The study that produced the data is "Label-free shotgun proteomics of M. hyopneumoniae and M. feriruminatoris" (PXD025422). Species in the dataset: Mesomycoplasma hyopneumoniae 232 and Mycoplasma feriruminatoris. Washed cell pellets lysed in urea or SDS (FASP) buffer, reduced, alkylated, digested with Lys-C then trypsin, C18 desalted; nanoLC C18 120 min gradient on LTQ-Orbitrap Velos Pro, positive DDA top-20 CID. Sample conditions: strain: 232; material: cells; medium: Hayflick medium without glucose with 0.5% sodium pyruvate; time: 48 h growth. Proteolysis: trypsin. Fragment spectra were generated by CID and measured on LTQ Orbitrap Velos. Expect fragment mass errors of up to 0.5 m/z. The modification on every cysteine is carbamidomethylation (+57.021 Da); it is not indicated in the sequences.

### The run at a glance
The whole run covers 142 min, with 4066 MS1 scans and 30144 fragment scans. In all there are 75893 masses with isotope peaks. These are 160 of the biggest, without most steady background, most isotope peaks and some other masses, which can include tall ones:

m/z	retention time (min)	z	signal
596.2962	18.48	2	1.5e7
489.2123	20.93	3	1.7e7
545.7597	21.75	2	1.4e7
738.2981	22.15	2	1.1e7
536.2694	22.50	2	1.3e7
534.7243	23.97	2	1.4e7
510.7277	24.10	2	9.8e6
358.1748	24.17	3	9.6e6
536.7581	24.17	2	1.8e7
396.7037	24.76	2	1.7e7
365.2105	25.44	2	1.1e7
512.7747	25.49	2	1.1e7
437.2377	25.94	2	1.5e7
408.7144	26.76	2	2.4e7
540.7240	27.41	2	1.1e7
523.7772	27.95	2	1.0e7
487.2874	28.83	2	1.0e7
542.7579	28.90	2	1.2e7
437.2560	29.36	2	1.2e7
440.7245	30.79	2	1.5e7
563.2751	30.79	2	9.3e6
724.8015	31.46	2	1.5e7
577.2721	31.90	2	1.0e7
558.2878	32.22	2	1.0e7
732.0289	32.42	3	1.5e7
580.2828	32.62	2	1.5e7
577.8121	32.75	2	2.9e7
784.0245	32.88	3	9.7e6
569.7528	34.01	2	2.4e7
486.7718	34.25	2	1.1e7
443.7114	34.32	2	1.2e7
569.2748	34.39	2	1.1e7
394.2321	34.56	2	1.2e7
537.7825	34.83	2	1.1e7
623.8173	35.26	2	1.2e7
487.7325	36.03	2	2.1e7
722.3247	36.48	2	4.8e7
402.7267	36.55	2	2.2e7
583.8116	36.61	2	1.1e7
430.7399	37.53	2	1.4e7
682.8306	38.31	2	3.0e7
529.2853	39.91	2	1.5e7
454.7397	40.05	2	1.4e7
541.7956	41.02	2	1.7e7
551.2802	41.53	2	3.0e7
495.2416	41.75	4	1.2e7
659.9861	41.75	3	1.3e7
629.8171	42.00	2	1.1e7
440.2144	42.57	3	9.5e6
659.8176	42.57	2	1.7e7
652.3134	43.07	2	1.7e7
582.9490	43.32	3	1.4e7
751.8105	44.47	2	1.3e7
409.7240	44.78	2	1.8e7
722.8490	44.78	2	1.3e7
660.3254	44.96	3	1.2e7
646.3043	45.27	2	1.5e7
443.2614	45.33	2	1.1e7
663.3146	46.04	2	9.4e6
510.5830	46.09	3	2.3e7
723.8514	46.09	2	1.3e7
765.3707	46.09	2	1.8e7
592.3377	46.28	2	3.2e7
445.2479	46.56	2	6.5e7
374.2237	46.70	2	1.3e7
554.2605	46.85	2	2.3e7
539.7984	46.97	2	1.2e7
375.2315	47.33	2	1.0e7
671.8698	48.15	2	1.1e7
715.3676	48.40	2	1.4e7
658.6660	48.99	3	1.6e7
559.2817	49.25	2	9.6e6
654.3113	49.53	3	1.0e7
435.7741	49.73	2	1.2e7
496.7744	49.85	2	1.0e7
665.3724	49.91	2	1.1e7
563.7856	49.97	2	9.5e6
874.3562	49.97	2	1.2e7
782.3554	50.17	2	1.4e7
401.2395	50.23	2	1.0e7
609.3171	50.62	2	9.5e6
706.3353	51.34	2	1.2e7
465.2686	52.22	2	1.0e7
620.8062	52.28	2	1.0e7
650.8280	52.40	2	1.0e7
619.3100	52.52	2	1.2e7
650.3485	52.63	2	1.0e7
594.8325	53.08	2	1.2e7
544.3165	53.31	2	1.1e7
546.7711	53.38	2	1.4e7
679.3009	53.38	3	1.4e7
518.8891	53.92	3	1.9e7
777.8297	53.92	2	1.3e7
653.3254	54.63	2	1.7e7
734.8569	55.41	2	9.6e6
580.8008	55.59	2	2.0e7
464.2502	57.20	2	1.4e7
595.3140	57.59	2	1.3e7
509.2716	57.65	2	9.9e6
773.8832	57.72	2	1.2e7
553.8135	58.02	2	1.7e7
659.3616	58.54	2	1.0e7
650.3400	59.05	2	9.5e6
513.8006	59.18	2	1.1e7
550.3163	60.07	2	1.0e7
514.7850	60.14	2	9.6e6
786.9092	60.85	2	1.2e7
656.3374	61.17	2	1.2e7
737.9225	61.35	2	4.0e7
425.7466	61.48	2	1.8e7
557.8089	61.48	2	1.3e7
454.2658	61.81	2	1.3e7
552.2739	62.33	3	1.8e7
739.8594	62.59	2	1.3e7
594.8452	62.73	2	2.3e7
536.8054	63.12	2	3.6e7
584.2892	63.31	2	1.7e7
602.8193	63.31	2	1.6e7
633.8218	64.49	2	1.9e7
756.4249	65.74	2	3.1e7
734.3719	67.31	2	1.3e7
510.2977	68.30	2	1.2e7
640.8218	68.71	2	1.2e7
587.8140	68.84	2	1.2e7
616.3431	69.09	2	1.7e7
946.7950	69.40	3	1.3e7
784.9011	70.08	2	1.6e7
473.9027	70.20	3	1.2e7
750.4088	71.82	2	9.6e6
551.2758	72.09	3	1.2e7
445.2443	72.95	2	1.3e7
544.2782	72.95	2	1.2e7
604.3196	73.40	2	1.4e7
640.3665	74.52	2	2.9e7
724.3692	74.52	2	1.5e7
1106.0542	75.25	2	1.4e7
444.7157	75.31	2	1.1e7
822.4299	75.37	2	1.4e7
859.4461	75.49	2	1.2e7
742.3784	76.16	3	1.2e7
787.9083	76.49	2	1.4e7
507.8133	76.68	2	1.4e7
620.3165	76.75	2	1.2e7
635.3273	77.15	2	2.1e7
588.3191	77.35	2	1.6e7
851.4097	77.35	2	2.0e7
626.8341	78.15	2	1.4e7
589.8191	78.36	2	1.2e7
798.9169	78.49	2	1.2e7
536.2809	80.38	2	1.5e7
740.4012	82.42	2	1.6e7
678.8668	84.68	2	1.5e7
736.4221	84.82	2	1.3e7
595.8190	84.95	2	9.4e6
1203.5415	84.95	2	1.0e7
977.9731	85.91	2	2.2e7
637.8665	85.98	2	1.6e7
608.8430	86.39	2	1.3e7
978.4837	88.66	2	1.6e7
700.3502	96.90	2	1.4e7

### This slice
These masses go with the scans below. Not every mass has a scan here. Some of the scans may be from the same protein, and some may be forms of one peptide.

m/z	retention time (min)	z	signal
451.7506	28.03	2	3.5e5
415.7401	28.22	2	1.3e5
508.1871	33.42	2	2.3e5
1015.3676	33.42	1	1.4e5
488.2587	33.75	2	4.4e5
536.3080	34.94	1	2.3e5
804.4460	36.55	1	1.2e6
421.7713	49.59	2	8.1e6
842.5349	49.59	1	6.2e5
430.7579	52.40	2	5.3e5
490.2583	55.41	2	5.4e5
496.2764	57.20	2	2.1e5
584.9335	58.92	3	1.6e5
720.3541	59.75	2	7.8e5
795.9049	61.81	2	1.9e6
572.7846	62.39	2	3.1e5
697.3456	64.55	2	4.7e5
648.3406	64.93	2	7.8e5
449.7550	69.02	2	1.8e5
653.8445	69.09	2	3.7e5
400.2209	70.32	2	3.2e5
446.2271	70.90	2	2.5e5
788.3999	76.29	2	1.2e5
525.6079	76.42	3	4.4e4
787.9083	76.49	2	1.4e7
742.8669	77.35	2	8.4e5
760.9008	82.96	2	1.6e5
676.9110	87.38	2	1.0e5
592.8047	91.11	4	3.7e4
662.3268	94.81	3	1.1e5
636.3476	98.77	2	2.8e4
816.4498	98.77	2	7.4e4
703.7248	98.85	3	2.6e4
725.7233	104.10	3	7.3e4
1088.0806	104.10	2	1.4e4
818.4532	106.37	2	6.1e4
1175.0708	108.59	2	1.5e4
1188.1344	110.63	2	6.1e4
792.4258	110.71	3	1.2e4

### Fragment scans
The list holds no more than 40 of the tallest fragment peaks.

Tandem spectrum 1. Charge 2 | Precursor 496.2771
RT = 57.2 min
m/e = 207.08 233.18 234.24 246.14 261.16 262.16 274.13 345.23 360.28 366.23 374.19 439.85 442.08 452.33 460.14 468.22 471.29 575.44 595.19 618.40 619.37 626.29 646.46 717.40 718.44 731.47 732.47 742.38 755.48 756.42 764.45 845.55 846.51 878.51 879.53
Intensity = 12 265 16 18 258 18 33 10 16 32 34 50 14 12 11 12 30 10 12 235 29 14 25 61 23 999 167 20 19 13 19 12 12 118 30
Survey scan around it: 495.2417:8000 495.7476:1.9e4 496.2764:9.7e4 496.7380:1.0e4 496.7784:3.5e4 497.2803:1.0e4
Candidates, best first:
1. IFLEENVK	probable
Source protein: Ribonuclease (rnhB, Q5ZZU4, Mesomycoplasma hyopneumoniae)
Matched peaks: 233.18 a2; 261.16 b2; 360.28 y3; 366.23 y6++; 374.19 b3; 439.85 y7++; 471.29 y4-H2O; 618.40 y5; 619.37 y5 isotope; 731.47 y6; 732.47 y6 isotope; 878.51 y7; 879.53 y7 isotope

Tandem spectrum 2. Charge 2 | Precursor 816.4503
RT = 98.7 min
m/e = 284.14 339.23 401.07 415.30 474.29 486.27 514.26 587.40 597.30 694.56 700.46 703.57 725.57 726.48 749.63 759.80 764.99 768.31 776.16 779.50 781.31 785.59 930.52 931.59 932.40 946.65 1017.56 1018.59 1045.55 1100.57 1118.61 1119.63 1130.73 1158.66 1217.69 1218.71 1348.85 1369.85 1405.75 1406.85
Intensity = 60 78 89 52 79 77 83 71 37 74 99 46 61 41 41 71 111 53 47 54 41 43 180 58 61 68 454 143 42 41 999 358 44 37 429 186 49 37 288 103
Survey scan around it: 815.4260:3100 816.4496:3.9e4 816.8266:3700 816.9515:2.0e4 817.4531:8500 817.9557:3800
Candidates, best first:
1. LIGMVTSDDIIDIVK	confident
Source protein: Magnesium transporter MgtE (mgtE, Q600H0, Mesomycoplasma hyopneumoniae)
Matched peaks: 284.14 b3; 415.30 b4; 474.29 y4; 486.27 a5; 514.26 b5; 597.30 b6-H2O; 700.46 y6; 703.57 y13++; 930.52 y8; 931.59 y8 isotope; 932.40 b9; 1017.56 y9; 1018.59 y9 isotope; 1045.55 b10; 1100.57 y10-H2O; 1118.61 y10; 1119.63 y10 isotope; 1158.66 b11; 1217.69 y11; 1218.71 y11 isotope; 1348.85 y12; 1405.75 y13; 1406.85 y13 isotope

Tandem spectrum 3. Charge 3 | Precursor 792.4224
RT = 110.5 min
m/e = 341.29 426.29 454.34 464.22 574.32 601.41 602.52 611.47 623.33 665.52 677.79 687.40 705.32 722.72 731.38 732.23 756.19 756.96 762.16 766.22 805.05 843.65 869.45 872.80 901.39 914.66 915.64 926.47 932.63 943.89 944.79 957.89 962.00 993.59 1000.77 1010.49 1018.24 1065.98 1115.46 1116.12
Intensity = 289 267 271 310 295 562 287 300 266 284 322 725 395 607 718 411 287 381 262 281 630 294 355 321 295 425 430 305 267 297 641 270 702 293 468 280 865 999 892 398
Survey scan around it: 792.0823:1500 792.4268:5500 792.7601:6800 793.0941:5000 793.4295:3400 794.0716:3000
Candidates, best first:
1. NLILAEIFPGSFETNQINQVK	probable
Source protein: Leucine-rich repeat domain-containing protein (mhp555, Q600A1, Mesomycoplasma hyopneumoniae)
Matched peaks: 341.29 b3; 454.34 b4; 601.41 y5; 602.52 y5 isotope; 731.38 y13++; 805.05 y14++; 843.65 y7; 914.66 b8; 944.79 b17++ or y8; 993.59 b9-H2O; 1018.24 y18++; 1065.98 b19++; 1115.46 b20++

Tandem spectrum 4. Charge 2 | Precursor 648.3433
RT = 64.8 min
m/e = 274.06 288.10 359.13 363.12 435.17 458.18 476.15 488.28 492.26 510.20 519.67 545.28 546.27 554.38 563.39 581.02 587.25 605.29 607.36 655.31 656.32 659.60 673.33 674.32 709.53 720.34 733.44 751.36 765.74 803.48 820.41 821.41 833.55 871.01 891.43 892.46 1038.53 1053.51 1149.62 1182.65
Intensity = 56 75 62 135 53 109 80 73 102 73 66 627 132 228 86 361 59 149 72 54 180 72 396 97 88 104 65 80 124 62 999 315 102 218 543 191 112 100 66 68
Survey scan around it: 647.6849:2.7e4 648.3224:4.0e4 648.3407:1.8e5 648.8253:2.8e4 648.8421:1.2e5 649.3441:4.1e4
Candidates, best first:
1. IGSFAFQGNNIK	confident
Source protein: Leucine-rich repeat domain-containing protein (mhp555, Q600A1, Mesomycoplasma hyopneumoniae)
Matched peaks: 458.18 b5-H2O; 476.15 b5; 488.28 y4; 519.67 y9++; 545.28 y5; 546.27 y5 isotope; 554.38 y10-H2O++; 563.39 y10++; 605.29 b6-H2O; 655.31 y6-H2O; 656.32 y6-NH3; 673.33 y6; 674.32 y6 isotope; 733.44 b7-H2O; 751.36 b7; 803.48 y7-NH3; 820.41 y7; 821.41 y7 isotope; 891.43 y8; 892.46 y8 isotope; 1038.53 y9; 1149.62 b11; 1182.65 y11

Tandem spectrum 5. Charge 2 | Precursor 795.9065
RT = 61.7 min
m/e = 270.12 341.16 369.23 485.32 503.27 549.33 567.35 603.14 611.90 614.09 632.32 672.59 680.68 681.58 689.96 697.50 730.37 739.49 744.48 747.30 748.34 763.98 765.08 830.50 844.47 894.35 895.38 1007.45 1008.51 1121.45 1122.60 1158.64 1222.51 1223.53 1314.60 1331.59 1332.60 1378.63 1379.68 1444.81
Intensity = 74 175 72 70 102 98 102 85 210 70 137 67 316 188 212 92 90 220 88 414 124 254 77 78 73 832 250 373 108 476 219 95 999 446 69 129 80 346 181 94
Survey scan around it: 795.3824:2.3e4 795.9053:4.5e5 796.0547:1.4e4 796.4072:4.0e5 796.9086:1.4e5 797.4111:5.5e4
Candidates, best first:
1. IVGVTNLM[Oxidation]DENEIK	confident
Source protein: Pentitol phosphotransferase enzyme II, B component (sgaB, Q600R7, Mesomycoplasma hyopneumoniae)
Matched peaks: 270.12 b3; 341.16 a4; 369.23 b4; 485.32 y4-H2O; 503.27 y4; 567.35 b6-NH3; 611.90 y10++; 632.32 y5; 689.96 y12++; 697.50 b7; 730.37 y6-NH3 or y13-H2O++; 739.49 y13++; 747.30 y6; 748.34 y6 isotope; 844.47 b8; 894.35 y7; 895.38 y7 isotope; 1007.45 y8; 1008.51 y8 isotope; 1121.45 y9; 1122.60 y9 isotope; 1222.51 y10; 1223.53 y10 isotope; 1314.60 b12-NH3; 1331.59 b12; 1332.60 b12 isotope; 1378.63 y12; 1379.68 y12 isotope; 1444.81 b13

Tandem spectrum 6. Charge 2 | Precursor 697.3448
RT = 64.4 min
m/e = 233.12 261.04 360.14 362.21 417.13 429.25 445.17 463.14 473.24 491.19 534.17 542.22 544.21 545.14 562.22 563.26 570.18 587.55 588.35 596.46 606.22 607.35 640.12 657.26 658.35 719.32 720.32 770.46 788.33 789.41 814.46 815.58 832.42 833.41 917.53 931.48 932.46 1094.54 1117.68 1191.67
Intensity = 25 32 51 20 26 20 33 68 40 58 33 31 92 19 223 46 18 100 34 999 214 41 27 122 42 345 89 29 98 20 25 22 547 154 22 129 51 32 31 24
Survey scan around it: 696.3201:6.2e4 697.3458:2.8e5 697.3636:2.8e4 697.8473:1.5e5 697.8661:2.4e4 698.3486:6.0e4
Candidates, best first:
1. DSPYVIIDENTK	confident
Source protein: Leucine-rich repeat domain-containing protein (mhp555, Q600A1, Mesomycoplasma hyopneumoniae)
Matched peaks: 360.14 y6++; 362.21 y3; 445.17 b4-H2O; 463.14 b4; 473.24 y4-H2O; 491.19 y4; 534.17 a5; 544.21 b5-H2O; 545.14 b5-H2O isotope; 562.22 b5; 563.26 b5 isotope; 587.55 y10-H2O++; 596.46 y10++; 606.22 y5; 607.35 y5 isotope; 657.26 b6-H2O; 658.35 b6-H2O isotope; 719.32 y6; 720.32 y6 isotope; 770.46 b7-H2O; 788.33 b7; 789.41 b7 isotope; 814.46 y7-H2O; 832.42 y7; 833.41 y7 isotope; 931.48 y8; 932.46 y8 isotope; 1094.54 y9; 1191.67 y10

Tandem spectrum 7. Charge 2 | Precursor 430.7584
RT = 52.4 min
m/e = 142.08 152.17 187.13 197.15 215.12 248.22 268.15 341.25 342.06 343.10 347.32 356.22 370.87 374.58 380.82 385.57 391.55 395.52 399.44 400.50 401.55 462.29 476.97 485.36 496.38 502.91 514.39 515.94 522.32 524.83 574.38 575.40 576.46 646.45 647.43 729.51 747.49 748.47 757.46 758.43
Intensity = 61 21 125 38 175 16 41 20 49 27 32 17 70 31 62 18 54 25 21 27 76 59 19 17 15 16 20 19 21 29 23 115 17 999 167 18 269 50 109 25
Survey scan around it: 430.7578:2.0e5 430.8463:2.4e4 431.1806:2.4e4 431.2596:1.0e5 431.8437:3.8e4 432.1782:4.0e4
Candidates, best first:
1. ITALDLSK	confident
Source protein: Leucine-rich repeat domain-containing protein (mhp555, Q600A1, Mesomycoplasma hyopneumoniae)
Matched peaks: 187.13 a2; 197.15 b2-H2O; 215.12 b2; 268.15 b3-H2O; 347.32 y3; 399.44 b4; 462.29 y4; 575.40 y5; 576.46 y5 isotope; 646.45 y6; 647.43 y6 isotope; 729.51 y7-H2O; 747.49 y7; 748.47 y7 isotope

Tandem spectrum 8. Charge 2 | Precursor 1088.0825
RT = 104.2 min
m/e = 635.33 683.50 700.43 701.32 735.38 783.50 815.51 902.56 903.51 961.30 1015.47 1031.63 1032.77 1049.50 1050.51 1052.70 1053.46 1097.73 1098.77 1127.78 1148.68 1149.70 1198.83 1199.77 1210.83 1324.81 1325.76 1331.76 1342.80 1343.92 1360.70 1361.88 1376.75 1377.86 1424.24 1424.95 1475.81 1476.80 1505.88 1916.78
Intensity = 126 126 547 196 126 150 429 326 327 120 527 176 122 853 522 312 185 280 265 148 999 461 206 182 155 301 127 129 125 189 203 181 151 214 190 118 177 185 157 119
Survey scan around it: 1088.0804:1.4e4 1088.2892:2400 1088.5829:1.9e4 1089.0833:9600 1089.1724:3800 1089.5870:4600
Candidates, best first:
1. IIGATTLEDIVFSDPNTQIK	probable
Source protein: Magnesium transporter MgtE (mgtE, Q600H0, Mesomycoplasma hyopneumoniae)
Matched peaks: 683.50 y6-NH3; 700.43 y6; 701.32 y6 isotope; 815.51 y7; 902.56 y8; 1031.63 y19++ or y9-H2O; 1049.50 y9; 1050.51 y9 isotope; 1148.68 y10; 1149.70 y10 isotope; 1342.80 b13-H2O; 1360.70 b13; 1361.88 b13 isotope; 1376.75 y12; 1475.81 b14; 1476.80 b14 isotope; 1505.88 y13

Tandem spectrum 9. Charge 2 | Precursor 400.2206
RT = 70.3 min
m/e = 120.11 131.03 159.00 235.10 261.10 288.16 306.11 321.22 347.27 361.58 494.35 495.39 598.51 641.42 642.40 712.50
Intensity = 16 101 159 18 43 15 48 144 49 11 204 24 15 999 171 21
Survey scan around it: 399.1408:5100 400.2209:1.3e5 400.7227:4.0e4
Candidates, best first:
1. SAFFSLK	confident
Source protein: Leucine-rich repeat domain-containing protein (mhp555, Q600A1, Mesomycoplasma hyopneumoniae)
Matched peaks: 120.11 Imm-F; 131.03 a2; 159.00 b2; 288.16 b3-H2O; 306.11 b3; 321.22 y5++; 347.27 y3; 494.35 y4; 495.39 y4 isotope; 641.42 y5; 642.40 y5 isotope; 712.50 y6

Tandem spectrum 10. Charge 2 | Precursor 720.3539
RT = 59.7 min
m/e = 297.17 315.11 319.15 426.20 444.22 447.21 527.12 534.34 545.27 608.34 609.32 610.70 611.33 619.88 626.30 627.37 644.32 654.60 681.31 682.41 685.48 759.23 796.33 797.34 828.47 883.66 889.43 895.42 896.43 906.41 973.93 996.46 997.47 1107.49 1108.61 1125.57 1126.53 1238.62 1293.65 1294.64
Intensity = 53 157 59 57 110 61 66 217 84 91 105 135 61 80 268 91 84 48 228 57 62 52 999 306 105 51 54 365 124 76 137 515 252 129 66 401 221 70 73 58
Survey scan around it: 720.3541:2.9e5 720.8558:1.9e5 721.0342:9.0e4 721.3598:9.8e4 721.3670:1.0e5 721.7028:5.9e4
Candidates, best first:
1. NSLETVDFSQATK	confident
Source protein: Leucine-rich repeat domain-containing protein (mhp555, Q600A1, Mesomycoplasma hyopneumoniae)
Matched peaks: 297.17 b3-H2O; 315.11 b3; 319.15 y3; 426.20 b4-H2O; 444.22 b4; 447.21 y4; 527.12 b5-H2O; 534.34 y5; 545.27 b5; 619.88 y11++; 626.30 b6-H2O; 627.37 b6-H2O isotope; 644.32 b6; 681.31 y6; 682.41 y6 isotope; 759.23 b7; 796.33 y7; 797.34 y7 isotope; 889.43 b8-NH3; 895.42 y8; 896.43 y8 isotope; 906.41 b8; 996.46 y9; 997.47 y9 isotope; 1107.49 y10-H2O; 1125.57 y10; 1126.53 y10 isotope; 1238.62 y11; 1293.65 b12; 1294.64 b12 isotope

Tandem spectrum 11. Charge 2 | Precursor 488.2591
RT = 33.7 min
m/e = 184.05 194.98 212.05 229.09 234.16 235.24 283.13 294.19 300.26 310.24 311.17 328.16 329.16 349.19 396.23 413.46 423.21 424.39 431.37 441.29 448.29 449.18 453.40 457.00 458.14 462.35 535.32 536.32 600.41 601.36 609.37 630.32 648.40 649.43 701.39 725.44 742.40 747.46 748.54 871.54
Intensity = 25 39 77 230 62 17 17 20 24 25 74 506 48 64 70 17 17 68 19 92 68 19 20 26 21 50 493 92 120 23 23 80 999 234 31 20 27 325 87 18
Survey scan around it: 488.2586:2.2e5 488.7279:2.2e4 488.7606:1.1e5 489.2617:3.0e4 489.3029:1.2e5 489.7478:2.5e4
Candidates, best first:
1. NNVISVDSK	confident
Source protein: Leucine-rich repeat domain-containing protein (mhp555, Q600A1, Mesomycoplasma hyopneumoniae)
Matched peaks: 212.05 b2-NH3; 229.09 b2; 234.16 y2; 300.26 a3; 310.24 b3-H2O; 311.17 b3-NH3; 328.16 b3; 349.19 y3; 424.39 b4-NH3; 441.29 b4; 448.29 y4; 449.18 y4 isotope; 535.32 y5; 536.32 y5 isotope; 609.37 b6-H2O; 630.32 y6-H2O; 648.40 y6; 649.43 y6 isotope; 742.40 b7; 747.46 y7; 748.54 y7 isotope

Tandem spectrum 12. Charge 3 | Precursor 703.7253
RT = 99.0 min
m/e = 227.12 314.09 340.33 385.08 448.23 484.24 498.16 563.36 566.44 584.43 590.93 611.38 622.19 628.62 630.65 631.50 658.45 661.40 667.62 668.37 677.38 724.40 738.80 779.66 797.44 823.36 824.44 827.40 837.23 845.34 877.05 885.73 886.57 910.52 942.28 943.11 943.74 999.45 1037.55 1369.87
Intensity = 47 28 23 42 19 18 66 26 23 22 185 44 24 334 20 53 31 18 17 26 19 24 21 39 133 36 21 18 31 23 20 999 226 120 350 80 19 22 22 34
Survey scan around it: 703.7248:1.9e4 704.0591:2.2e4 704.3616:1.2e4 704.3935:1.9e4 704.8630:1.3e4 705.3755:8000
Candidates, best first: unknown

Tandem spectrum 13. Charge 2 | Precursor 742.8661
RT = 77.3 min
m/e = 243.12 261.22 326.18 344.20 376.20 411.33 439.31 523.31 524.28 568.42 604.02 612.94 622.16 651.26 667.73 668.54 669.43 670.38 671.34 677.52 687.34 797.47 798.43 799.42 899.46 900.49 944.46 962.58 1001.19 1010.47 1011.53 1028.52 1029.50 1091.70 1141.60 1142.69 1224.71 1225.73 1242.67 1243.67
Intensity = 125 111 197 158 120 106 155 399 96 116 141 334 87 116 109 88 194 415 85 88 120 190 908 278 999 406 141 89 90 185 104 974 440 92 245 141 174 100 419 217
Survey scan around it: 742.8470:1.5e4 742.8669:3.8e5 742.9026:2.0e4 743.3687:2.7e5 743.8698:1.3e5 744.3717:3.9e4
Candidates, best first:
1. LETIETGAFFDNK	confident
Source protein: Leucine-rich repeat domain-containing protein (mhp555, Q600A1, Mesomycoplasma hyopneumoniae)
Matched peaks: 243.12 b2; 261.22 y2; 326.18 b3-H2O; 344.20 b3; 376.20 y3; 439.31 b4-H2O; 523.31 y4; 524.28 y4 isotope; 568.42 b5-H2O; 622.16 y11++; 669.43 b6-H2O; 670.38 y5; 671.34 y5 isotope; 677.52 y12-H2O++; 687.34 b6; 797.47 b8-H2O; 798.43 y7; 799.42 y7 isotope; 899.46 y8; 900.49 y8 isotope; 944.46 b9-H2O; 962.58 b9; 1010.47 y9-H2O; 1028.52 y9; 1029.50 y9 isotope; 1141.60 y10; 1142.69 y10 isotope; 1224.71 b11; 1225.73 b11 isotope; 1242.67 y11; 1243.67 y11 isotope

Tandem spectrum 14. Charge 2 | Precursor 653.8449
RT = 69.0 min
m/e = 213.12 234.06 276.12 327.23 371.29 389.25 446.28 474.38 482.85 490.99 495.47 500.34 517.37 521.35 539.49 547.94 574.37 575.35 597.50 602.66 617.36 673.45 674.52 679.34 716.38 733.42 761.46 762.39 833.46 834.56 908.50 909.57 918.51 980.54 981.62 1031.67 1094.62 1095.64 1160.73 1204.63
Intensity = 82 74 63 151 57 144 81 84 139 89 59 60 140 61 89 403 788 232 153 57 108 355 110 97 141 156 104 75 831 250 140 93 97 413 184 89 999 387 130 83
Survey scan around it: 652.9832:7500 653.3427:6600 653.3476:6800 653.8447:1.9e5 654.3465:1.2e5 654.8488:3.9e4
Candidates, best first:
1. IVNFCVGQIEK	confident
Source protein: Ribonuclease (rnhB, Q5ZZU4, Mesomycoplasma hyopneumoniae)
Matched peaks: 213.12 b2; 276.12 y2; 327.23 b3; 371.29 y3-H2O; 389.25 y3; 446.28 a4; 474.38 b4; 490.99 y8++; 500.34 y4-NH3; 517.37 y4; 547.94 y9++; 574.37 y5; 575.35 y5 isotope; 597.50 y10++; 617.36 b5-NH3; 673.45 y6; 674.52 y6 isotope; 716.38 b6-NH3; 733.42 b6; 833.46 y7; 834.56 y7 isotope; 918.51 b8; 980.54 y8; 981.62 y8 isotope; 1031.67 b9; 1094.62 y9; 1095.64 y9 isotope; 1160.73 b10

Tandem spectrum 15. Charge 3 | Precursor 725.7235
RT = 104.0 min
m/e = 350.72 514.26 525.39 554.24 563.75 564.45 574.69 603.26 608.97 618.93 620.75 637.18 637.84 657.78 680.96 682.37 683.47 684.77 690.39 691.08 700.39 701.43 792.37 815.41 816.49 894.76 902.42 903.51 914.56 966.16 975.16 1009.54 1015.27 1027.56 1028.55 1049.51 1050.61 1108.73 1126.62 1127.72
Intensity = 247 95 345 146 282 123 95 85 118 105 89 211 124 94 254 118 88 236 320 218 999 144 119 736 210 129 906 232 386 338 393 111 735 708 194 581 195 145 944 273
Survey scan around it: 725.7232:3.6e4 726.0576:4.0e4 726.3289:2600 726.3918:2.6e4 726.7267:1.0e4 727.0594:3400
The same neutral mass as scan 8, in a different charge state and at about the same time. Shared peaks include scan 8's y6, y7, y8 and y9.
Candidates, best first:
1. IIGATTLEDIVFSDPNTQIK	probable
Source protein: Magnesium transporter MgtE (mgtE, Q600H0, Mesomycoplasma hyopneumoniae)
Matched peaks: 350.72 y6++; 514.26 b10++; 525.39 y9++; 563.75 b11++; 574.69 y10++; 603.26 y5; 637.84 b12++; 680.96 b13++; 682.37 y6-H2O; 700.39 y6; 701.43 y6 isotope; 815.41 y7; 816.49 y7 isotope; 894.76 b17++; 902.42 y8; 903.51 y8 isotope; 914.56 b9; 966.16 y18-H2O++; 975.16 y18++; 1009.54 b10-H2O; 1015.27 b19++; 1027.56 b10; 1028.55 b10 isotope; 1049.51 y9; 1050.61 y9 isotope; 1126.62 b11; 1127.72 b11 isotope

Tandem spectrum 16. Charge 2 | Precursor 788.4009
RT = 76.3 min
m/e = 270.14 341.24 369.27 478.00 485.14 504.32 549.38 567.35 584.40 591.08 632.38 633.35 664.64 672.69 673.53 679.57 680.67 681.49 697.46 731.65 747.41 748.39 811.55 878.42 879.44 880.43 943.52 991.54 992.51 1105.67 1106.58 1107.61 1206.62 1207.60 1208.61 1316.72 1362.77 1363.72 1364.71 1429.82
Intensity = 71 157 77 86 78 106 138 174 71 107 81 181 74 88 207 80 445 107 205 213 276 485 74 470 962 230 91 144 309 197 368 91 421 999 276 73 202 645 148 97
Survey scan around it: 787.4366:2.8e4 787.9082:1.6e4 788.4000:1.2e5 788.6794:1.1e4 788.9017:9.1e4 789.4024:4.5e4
Against scan 5, the neutral mass is about 15.01 Da lighter. Shared peaks include that scan's b3, b4 and b7. Moved by the same mass: that scan's b12 to 1316.72, b13 to 1429.82, y7 to 879.44, y8 to 992.51, y9 to 1106.58.
Candidates, best first:
1. IVGVTNLMDEN[Deamidated]EIK	probable
Source protein: Pentitol phosphotransferase enzyme II, B component (sgaB, Q600R7, Mesomycoplasma hyopneumoniae)
Matched peaks: 270.14 b3; 341.24 a4; 369.27 b4; 504.32 y4; 567.35 b6-NH3; 584.40 b6; 633.35 y5; 673.53 y12-H2O++; 679.57 b7-H2O; 697.46 b7; 748.39 y6; 811.55 b8-NH3; 879.44 y7; 880.43 y7 isotope; 943.52 b9; 992.51 y8; 1106.58 y9; 1107.61 y9 isotope; 1207.60 y10; 1208.61 y10 isotope; 1316.72 b12; 1363.72 y12; 1364.71 y12 isotope; 1429.82 b13

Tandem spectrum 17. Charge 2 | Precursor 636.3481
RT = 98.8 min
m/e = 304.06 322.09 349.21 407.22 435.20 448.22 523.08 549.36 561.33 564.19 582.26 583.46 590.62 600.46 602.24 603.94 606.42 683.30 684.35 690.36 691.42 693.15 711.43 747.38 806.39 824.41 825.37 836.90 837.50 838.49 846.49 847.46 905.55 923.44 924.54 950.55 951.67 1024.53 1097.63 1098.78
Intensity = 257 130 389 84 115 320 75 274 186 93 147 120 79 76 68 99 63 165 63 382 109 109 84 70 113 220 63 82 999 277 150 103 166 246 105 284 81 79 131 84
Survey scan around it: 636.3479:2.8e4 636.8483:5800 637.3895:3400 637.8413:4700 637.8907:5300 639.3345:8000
Candidates, best first:
1. SSFLFELVTTK	confident
Source protein: Magnesium transporter MgtE (mgtE, Q600H0, Mesomycoplasma hyopneumoniae)
Matched peaks: 304.06 b3-H2O; 322.09 b3; 349.21 y3; 407.22 a4; 435.20 b4; 448.22 y4; 549.36 y9++; 561.33 y5; 564.19 b5-H2O; 582.26 b5; 683.30 a6; 690.36 y6; 691.42 y6 isotope; 711.43 b6; 806.39 b7-H2O; 824.41 b7; 825.37 b7 isotope; 837.50 y7; 838.49 y7 isotope; 905.55 b8-H2O; 923.44 b8; 924.54 b8 isotope; 950.55 y8; 951.67 y8 isotope; 1024.53 b9; 1097.63 y9; 1098.78 y9 isotope

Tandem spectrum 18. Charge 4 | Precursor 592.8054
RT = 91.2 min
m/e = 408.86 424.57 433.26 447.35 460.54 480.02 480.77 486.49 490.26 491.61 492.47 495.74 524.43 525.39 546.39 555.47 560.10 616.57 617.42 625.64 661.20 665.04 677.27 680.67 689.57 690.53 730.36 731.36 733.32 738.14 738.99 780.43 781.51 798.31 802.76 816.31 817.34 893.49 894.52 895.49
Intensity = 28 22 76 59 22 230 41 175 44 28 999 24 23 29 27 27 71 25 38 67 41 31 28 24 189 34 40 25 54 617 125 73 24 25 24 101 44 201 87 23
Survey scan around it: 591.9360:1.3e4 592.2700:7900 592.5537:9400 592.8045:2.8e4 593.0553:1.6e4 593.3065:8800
Candidates, best first: unknown

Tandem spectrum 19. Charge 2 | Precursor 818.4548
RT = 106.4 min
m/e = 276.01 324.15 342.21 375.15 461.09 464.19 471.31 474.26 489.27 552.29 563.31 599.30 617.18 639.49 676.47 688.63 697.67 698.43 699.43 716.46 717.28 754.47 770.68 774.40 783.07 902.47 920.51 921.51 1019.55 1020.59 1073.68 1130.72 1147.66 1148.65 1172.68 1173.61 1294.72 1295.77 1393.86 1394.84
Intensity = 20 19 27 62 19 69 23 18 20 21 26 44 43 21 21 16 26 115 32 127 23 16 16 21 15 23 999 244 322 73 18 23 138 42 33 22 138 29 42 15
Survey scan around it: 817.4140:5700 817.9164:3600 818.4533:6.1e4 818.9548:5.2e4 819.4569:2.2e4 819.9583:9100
Candidates, best first:
1. EIVFQVPFLVTTDK	confident
Source protein: Magnesium transporter MgtE (mgtE, Q600H0, Mesomycoplasma hyopneumoniae)
Matched peaks: 342.21 b3; 464.19 y4; 471.31 b4-H2O; 489.27 b4; 563.31 y5; 599.30 b5-H2O; 676.47 y6; 697.67 y12++; 698.43 b6-H2O; 716.46 b6; 717.28 b6 isotope; 902.47 y8-H2O; 920.51 y8; 921.51 y8 isotope; 1019.55 y9; 1020.59 y9 isotope; 1073.68 b9; 1130.72 y10-NH3; 1147.66 y10; 1148.65 y10 isotope; 1172.68 b10; 1173.61 b10 isotope; 1294.72 y11; 1295.77 y11 isotope; 1393.86 y12; 1394.84 y12 isotope

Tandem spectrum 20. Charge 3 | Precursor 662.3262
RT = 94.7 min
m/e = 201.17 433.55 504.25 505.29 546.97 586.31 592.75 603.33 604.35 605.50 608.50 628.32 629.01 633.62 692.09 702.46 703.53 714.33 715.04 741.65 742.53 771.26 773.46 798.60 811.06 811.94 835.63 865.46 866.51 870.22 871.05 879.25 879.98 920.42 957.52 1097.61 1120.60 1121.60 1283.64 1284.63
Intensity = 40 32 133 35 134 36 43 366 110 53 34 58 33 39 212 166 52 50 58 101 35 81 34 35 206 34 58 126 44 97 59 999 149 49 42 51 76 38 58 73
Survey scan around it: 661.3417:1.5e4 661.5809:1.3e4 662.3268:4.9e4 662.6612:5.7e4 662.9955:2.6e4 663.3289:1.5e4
Candidates, best first:
1. DISELVHYYYVVDQNK	confident
Source protein: Magnesium transporter MgtE (mgtE, Q600H0, Mesomycoplasma hyopneumoniae)
Matched peaks: 201.17 a2; 504.25 y4; 505.29 y4 isotope; 603.33 y5; 604.35 y5 isotope; 692.09 b11++; 702.46 y6; 703.53 y6 isotope; 714.33 y11++; 741.65 b12++; 771.26 y12++; 835.63 y13++; 865.46 y7; 866.51 y7 isotope; 870.22 y14-H2O++; 879.25 y14++; 920.42 b15++; 957.52 b8; 1120.60 b9; 1121.60 b9 isotope; 1283.64 b10

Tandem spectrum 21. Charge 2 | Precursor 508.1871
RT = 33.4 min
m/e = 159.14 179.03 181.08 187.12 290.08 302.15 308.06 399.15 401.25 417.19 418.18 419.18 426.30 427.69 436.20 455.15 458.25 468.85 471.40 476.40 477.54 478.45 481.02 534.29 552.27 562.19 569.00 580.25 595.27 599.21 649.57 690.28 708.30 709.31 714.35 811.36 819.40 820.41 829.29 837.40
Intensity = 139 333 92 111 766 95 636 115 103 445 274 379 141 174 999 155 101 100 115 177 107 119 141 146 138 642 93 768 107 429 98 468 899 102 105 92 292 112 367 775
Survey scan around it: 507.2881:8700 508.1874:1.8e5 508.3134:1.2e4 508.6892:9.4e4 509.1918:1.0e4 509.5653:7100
Candidates, best first:
1. SVDDYQEC	confident
Matched peaks: 159.14 a2; 179.03 y1; 187.12 b2; 290.08 y2-H2O; 302.15 b3; 308.06 y2; 399.15 b4-H2O; 417.19 b4; 419.18 y3-NH3; 436.20 y3; 552.27 a5; 562.19 b5-H2O; 580.25 b5; 599.21 y4; 690.28 b6-H2O; 708.30 b6; 709.31 b6 isotope; 714.35 y5; 819.40 b7-H2O; 820.41 b7-H2O isotope; 829.29 y6; 837.40 b7

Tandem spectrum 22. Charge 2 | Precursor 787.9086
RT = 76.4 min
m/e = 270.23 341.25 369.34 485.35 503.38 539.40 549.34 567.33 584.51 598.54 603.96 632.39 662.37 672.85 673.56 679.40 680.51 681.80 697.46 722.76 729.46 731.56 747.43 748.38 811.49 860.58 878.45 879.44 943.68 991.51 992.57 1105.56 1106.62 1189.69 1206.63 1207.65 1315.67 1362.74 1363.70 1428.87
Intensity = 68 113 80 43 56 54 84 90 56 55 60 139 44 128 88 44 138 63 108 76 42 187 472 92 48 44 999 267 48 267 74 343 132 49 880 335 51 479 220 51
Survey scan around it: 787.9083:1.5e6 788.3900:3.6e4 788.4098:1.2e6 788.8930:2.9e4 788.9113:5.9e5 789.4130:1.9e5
Relative to scan 16, the neutral mass is about 0.98 Da lighter. Shared peaks include that scan's b3, b4, b6, b7 and b9.
Candidates, best first:
1. IVGVTNLMDENEIK	confident
Source protein: Pentitol phosphotransferase enzyme II, B component (sgaB, Q600R7, Mesomycoplasma hyopneumoniae)
Matched peaks: 270.23 b3; 341.25 a4; 369.34 b4; 485.35 y4-H2O; 503.38 y4; 567.33 b6-NH3; 584.51 b6; 603.96 y10++; 632.39 y5; 672.85 y12-H2O++; 679.40 b7-H2O; 680.51 b7-NH3; 681.80 y12++; 697.46 b7; 729.46 y6-H2O; 731.56 y13++; 747.43 y6; 748.38 y6 isotope; 811.49 b8-NH3; 860.58 y7-H2O; 878.45 y7; 879.44 y7 isotope; 943.68 b9; 991.51 y8; 992.57 y8 isotope; 1105.56 y9; 1106.62 y9 isotope; 1189.69 y10-NH3; 1206.63 y10; 1207.65 y10 isotope; 1315.67 b12; 1362.74 y12; 1363.70 y12 isotope; 1428.87 b13

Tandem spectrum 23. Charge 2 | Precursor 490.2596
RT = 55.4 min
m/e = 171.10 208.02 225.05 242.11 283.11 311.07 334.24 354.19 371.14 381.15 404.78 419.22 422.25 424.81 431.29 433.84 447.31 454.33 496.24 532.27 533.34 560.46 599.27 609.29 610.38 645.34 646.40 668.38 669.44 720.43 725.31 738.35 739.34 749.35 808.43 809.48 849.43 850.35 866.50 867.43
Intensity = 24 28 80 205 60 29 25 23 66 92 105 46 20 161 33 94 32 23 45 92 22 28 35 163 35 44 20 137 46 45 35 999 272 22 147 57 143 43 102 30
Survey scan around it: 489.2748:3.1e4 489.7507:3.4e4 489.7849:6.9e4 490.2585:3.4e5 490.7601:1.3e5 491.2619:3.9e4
Candidates, best first:
1. IQELDFSK	confident
Source protein: Leucine-rich repeat domain-containing protein (mhp555, Q600A1, Mesomycoplasma hyopneumoniae)
Matched peaks: 225.05 b2-NH3; 242.11 b2; 354.19 b3-NH3; 371.14 b3; 381.15 y3; 424.81 y7-H2O++; 433.84 y7++; 496.24 y4; 599.27 b5; 609.29 y5; 610.38 y5 isotope; 720.43 y6-H2O; 738.35 y6; 739.34 y6 isotope; 849.43 y7-NH3; 850.35 y7-NH3 isotope; 866.50 y7; 867.43 y7 isotope

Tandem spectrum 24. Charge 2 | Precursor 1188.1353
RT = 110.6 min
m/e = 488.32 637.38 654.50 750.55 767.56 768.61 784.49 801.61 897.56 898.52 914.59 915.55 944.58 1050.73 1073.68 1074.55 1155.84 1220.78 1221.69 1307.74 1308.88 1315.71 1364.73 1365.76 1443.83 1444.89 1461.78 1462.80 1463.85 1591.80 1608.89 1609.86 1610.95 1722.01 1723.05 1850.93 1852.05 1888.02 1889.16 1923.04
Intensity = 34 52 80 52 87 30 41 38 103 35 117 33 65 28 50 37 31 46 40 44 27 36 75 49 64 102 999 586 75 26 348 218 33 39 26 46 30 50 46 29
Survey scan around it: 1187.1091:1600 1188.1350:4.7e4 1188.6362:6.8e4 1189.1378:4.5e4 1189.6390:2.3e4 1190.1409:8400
Candidates, best first:
1. NLILAEIFPGSFETNQINQVK	confident
Source protein: Leucine-rich repeat domain-containing protein (mhp555, Q600A1, Mesomycoplasma hyopneumoniae)
Matched peaks: 488.32 y4; 637.38 b6-NH3; 654.50 b6; 750.55 b7-NH3; 767.56 b7; 768.61 b7 isotope; 897.56 b8-NH3; 898.52 b8-NH3 isotope; 914.59 b8; 915.55 b8 isotope; 944.58 y8; 1050.73 b10-H2O; 1073.68 y9; 1074.55 y9 isotope; 1155.84 b11; 1220.78 y10; 1221.69 y10 isotope; 1307.74 y11; 1308.88 y11 isotope; 1364.73 y12; 1365.76 y12 isotope; 1443.83 y13-H2O; 1444.89 y13-NH3; 1461.78 y13; 1462.80 y13 isotope; 1591.80 y14-NH3; 1608.89 y14; 1609.86 y14 isotope; 1722.01 y15; 1723.05 y15 isotope; 1850.93 y16; 1852.05 y16 isotope; 1888.02 b17; 1889.16 b17 isotope

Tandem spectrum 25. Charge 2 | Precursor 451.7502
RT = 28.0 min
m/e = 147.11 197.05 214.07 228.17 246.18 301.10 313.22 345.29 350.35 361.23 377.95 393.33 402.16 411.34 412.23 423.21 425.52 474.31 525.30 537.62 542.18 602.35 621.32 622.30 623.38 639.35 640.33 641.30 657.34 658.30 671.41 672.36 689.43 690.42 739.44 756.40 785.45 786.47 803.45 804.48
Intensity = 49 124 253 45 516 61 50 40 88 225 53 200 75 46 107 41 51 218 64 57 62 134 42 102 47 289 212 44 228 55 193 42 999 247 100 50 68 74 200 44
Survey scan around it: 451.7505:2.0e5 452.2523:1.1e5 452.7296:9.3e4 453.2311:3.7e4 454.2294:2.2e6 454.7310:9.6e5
Candidates, best first:
1. VNSQIDVK	confident
Source protein: Leucine-rich repeat domain-containing protein (mhp555, Q600A1, Mesomycoplasma hyopneumoniae)
Matched peaks: 147.11 y1; 197.05 b2-NH3; 214.07 b2; 228.17 y2-H2O; 246.18 y2; 301.10 b3; 345.29 y6++; 361.23 y3; 393.33 y7-H2O++; 402.16 y7++; 411.34 b4-H2O; 412.23 b4-NH3; 474.31 y4; 525.30 b5-NH3; 542.18 b5; 602.35 y5; 639.35 b6-H2O; 657.34 b6; 658.30 b6 isotope; 671.41 y6-H2O; 689.43 y6; 690.42 y6 isotope; 739.44 b7-NH3; 756.40 b7; 785.45 y7-H2O; 786.47 y7-NH3; 803.45 y7; 804.48 y7 isotope

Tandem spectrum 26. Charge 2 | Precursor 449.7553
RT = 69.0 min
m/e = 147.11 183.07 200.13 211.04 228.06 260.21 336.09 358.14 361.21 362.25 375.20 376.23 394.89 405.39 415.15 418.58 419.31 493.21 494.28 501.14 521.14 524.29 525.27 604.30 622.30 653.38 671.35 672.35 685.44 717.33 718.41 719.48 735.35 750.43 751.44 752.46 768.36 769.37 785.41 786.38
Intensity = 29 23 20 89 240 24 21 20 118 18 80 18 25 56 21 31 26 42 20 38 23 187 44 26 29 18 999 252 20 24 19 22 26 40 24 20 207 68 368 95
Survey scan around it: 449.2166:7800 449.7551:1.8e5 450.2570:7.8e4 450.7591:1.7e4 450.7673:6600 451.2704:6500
Candidates, best first:
1. INFYTLK	confident
Source protein: Leucine-rich repeat domain-containing protein (mhp555, Q600A1, Mesomycoplasma hyopneumoniae)
Matched peaks: 147.11 y1; 200.13 a2; 211.04 b2-NH3; 228.06 b2; 260.21 y2; 358.14 b3-NH3; 361.21 y3; 362.25 y3 isotope; 375.20 b3; 376.23 b3 isotope; 521.14 b4-NH3; 524.29 y4; 525.27 y4 isotope; 622.30 b5-NH3; 653.38 y5-H2O; 671.35 y5; 672.35 y5 isotope; 735.35 b6-NH3; 768.36 y6-NH3; 769.37 y6-NH3 isotope; 785.41 y6; 786.38 y6 isotope

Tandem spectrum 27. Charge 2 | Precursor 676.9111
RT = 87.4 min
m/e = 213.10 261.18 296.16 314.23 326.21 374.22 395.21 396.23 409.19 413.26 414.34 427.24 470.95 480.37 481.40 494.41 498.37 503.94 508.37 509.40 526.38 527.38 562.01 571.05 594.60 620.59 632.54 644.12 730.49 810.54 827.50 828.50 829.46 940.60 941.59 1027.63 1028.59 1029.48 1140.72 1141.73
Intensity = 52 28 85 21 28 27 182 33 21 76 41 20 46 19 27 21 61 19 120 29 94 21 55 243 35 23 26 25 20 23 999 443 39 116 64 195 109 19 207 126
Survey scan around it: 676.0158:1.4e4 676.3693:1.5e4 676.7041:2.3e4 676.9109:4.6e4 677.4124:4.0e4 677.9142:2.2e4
Candidates, best first:
1. LVLSLPNELINK	confident
Source protein: Magnesium transporter MgtE (mgtE, Q600H0, Mesomycoplasma hyopneumoniae)
Matched peaks: 213.10 b2; 261.18 y2; 326.21 b3; 374.22 y3; 395.21 b4-H2O; 413.26 b4; 470.95 y8++; 498.37 a5; 508.37 b5-H2O; 526.38 b5; 527.38 b5 isotope; 571.05 y10++; 620.59 y11++; 730.49 y6; 810.54 y7-NH3; 827.50 y7; 828.50 y7 isotope; 940.60 y8; 941.59 y8 isotope; 1027.63 y9; 1028.59 y9 isotope; 1140.72 y10; 1141.73 y10 isotope

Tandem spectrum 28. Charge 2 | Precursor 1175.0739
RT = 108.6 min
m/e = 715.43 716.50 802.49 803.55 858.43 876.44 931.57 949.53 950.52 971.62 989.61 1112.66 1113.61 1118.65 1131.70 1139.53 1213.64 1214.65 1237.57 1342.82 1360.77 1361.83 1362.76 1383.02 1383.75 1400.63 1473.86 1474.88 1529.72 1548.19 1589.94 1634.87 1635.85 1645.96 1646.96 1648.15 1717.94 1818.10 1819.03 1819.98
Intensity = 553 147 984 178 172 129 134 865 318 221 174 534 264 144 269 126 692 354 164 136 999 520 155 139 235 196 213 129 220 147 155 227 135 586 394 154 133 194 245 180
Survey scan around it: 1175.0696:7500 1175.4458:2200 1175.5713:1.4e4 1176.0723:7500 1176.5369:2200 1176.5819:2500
Candidates, best first:
1. MLDTATAGDIFTYFSPEIQTK	confident
Source protein: Magnesium transporter MgtE (mgtE, Q600H0, Mesomycoplasma hyopneumoniae)
Matched peaks: 715.43 y6; 716.50 y6 isotope; 802.49 y7; 803.55 y7 isotope; 858.43 b9-H2O; 876.44 b9; 931.57 y8-H2O; 949.53 y8; 950.52 y8 isotope; 971.62 b10-H2O; 989.61 b10; 1112.66 y9; 1113.61 y9 isotope; 1118.65 b11-H2O; 1213.64 y10; 1214.65 y10 isotope; 1237.57 b12; 1342.82 y11-H2O; 1360.77 y11; 1361.83 y11 isotope; 1400.63 b13; 1473.86 y12; 1474.88 y12 isotope; 1529.72 b14-H2O; 1634.87 b15; 1635.85 b15 isotope; 1645.96 y14; 1646.96 y14 isotope; 1818.10 y16; 1819.03 y16 isotope

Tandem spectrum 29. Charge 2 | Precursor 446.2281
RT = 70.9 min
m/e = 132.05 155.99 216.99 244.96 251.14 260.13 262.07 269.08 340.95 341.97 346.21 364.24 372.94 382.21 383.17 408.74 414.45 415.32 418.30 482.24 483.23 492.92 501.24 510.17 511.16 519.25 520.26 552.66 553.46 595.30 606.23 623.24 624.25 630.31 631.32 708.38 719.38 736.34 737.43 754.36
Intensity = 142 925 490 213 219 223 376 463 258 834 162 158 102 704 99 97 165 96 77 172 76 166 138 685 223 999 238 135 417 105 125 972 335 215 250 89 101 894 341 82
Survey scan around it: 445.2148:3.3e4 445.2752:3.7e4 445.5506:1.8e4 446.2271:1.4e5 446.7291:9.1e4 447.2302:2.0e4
Candidates, best first: unassigned

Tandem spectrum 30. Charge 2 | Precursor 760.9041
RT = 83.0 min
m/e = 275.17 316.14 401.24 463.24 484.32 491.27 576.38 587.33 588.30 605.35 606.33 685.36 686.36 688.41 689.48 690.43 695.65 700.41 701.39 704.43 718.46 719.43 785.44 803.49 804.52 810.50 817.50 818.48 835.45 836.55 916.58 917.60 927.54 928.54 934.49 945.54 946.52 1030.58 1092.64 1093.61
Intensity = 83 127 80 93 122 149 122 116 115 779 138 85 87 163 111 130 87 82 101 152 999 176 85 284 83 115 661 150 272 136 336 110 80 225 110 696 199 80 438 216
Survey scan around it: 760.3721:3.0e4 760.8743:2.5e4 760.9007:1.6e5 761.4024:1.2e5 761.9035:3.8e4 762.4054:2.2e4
Candidates, best first:
1. ISDLFQVINTDQK	confident
Source protein: Ribonuclease (rnhB, Q5ZZU4, Mesomycoplasma hyopneumoniae)
Matched peaks: 275.17 y2; 316.14 b3; 401.24 a4; 491.27 y4; 576.38 b5; 587.33 y5-H2O; 605.35 y5; 606.33 y5 isotope; 686.36 b6-H2O; 700.41 y6-H2O; 701.39 y6-NH3; 704.43 b6; 718.46 y6; 719.43 y6 isotope; 785.44 b7-H2O; 803.49 b7; 804.52 b7 isotope; 817.50 y7; 818.48 y7 isotope; 916.58 b8; 917.60 b8 isotope; 927.54 y8-H2O; 928.54 y8-NH3; 945.54 y8; 946.52 y8 isotope; 1030.58 b9; 1092.64 y9; 1093.61 y9 isotope

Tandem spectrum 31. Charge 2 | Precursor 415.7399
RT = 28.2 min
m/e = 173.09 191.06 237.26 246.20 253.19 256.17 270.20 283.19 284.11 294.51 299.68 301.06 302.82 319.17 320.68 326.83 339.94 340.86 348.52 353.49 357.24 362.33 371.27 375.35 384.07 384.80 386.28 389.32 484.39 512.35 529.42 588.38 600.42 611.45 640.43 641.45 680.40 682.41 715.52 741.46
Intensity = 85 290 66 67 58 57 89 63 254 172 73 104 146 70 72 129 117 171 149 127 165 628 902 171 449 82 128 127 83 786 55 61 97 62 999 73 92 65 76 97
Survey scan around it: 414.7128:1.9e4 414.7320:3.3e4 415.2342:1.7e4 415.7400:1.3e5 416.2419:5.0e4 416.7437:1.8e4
Candidates, best first: unassigned

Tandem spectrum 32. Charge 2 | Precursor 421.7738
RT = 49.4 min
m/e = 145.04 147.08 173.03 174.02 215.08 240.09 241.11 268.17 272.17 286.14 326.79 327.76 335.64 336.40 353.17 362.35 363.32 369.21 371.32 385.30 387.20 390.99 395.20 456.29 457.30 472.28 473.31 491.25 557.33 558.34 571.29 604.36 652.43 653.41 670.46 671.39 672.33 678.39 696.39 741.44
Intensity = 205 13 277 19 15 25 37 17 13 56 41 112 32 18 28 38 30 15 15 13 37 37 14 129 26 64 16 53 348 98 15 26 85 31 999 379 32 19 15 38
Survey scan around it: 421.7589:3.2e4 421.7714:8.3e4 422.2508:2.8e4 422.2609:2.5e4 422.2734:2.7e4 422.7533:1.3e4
Candidates, best first:
1. TALTPVLK	probable
Source protein: Pentitol phosphotransferase enzyme II, B component (sgaB, Q600R7, Mesomycoplasma hyopneumoniae)
Matched peaks: 145.04 a2; 147.08 y1; 173.03 b2; 286.14 b3; 326.79 y6-H2O++; 335.64 y6++; 369.21 b4-H2O; 387.20 b4; 456.29 y4; 457.30 y4 isotope; 557.33 y5; 558.34 y5 isotope; 652.43 y6-H2O; 670.46 y6; 671.39 y6 isotope; 678.39 b7-H2O; 696.39 b7; 741.44 y7

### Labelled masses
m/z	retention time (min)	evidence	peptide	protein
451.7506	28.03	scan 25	VNSQIDVK	mhp555
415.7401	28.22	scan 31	unassigned	-
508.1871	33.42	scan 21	SVDDYQEC	-
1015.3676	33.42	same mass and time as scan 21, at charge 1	SVDDYQEC	-
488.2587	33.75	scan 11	NNVISVDSK	mhp555
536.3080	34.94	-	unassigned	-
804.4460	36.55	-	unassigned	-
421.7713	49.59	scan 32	TALTPVLK	sgaB
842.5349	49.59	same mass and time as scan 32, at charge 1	TALTPVLK	sgaB
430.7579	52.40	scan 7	ITALDLSK	mhp555
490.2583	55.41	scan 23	IQELDFSK	mhp555
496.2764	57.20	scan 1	IFLEENVK	rnhB
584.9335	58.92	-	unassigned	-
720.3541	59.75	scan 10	NSLETVDFSQATK	mhp555
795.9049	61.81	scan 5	IVGVTNLM[Oxidation]DENEIK	sgaB
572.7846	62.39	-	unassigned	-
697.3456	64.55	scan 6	DSPYVIIDENTK	mhp555
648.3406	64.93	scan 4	IGSFAFQGNNIK	mhp555
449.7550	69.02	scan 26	INFYTLK	mhp555
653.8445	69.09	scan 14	IVNFCVGQIEK	rnhB
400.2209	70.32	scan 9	SAFFSLK	mhp555
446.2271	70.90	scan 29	unassigned	-
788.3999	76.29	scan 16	IVGVTNLMDEN[Deamidated]EIK	sgaB
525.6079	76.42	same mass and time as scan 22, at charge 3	IVGVTNLMDENEIK	sgaB
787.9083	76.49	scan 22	IVGVTNLMDENEIK	sgaB
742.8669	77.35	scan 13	LETIETGAFFDNK	mhp555
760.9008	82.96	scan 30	ISDLFQVINTDQK	rnhB
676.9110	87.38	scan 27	LVLSLPNELINK	mgtE
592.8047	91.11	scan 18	unassigned	-
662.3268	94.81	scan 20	DISELVHYYYVVDQNK	mgtE
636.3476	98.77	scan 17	SSFLFELVTTK	mgtE
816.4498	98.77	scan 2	LIGMVTSDDIIDIVK	mgtE
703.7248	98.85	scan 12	unassigned	-
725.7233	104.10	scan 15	IIGATTLEDIVFSDPNTQIK	mgtE
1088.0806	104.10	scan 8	IIGATTLEDIVFSDPNTQIK	mgtE
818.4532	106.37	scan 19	EIVFQVPFLVTTDK	mgtE
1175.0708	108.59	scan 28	MLDTATAGDIFTYFSPEIQTK	mgtE
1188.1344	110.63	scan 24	NLILAEIFPGSFETNQINQVK	mhp555
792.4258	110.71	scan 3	NLILAEIFPGSFETNQINQVK	mhp555

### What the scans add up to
- Scans 1, 14 and 30: 3 peptides of Ribonuclease (rnhB, Q5ZZU4, Mesomycoplasma hyopneumoniae). These scans cover residues 61-73, 206-216 and 220-227 of its 248 residues.
- Scans 2, 8, 15, 17, 19, 20, 27 and 28: 7 peptides of Magnesium transporter MgtE (mgtE, Q600H0, Mesomycoplasma hyopneumoniae). These scans cover residues 7-17, 52-84, 161-176, 178-211 and 236-250 of its 486 residues.
- Scans 3, 4, 6, 7, 9, 10, 11, 13, 23, 24, 25 and 26: 11 peptides of Leucine-rich repeat domain-containing protein (mhp555, Q600A1, Mesomycoplasma hyopneumoniae). These scans cover residues 41-52, 69-75, 82-89, 105-111, 140-147, 154-165, 184-238 and 255-263 of its 278 residues.
- Scans 5, 16, 22 and 32: 2 peptides of Pentitol phosphotransferase enzyme II, B component (sgaB, Q600R7, Mesomycoplasma hyopneumoniae). These scans cover residues 72-93 of its 96 residues.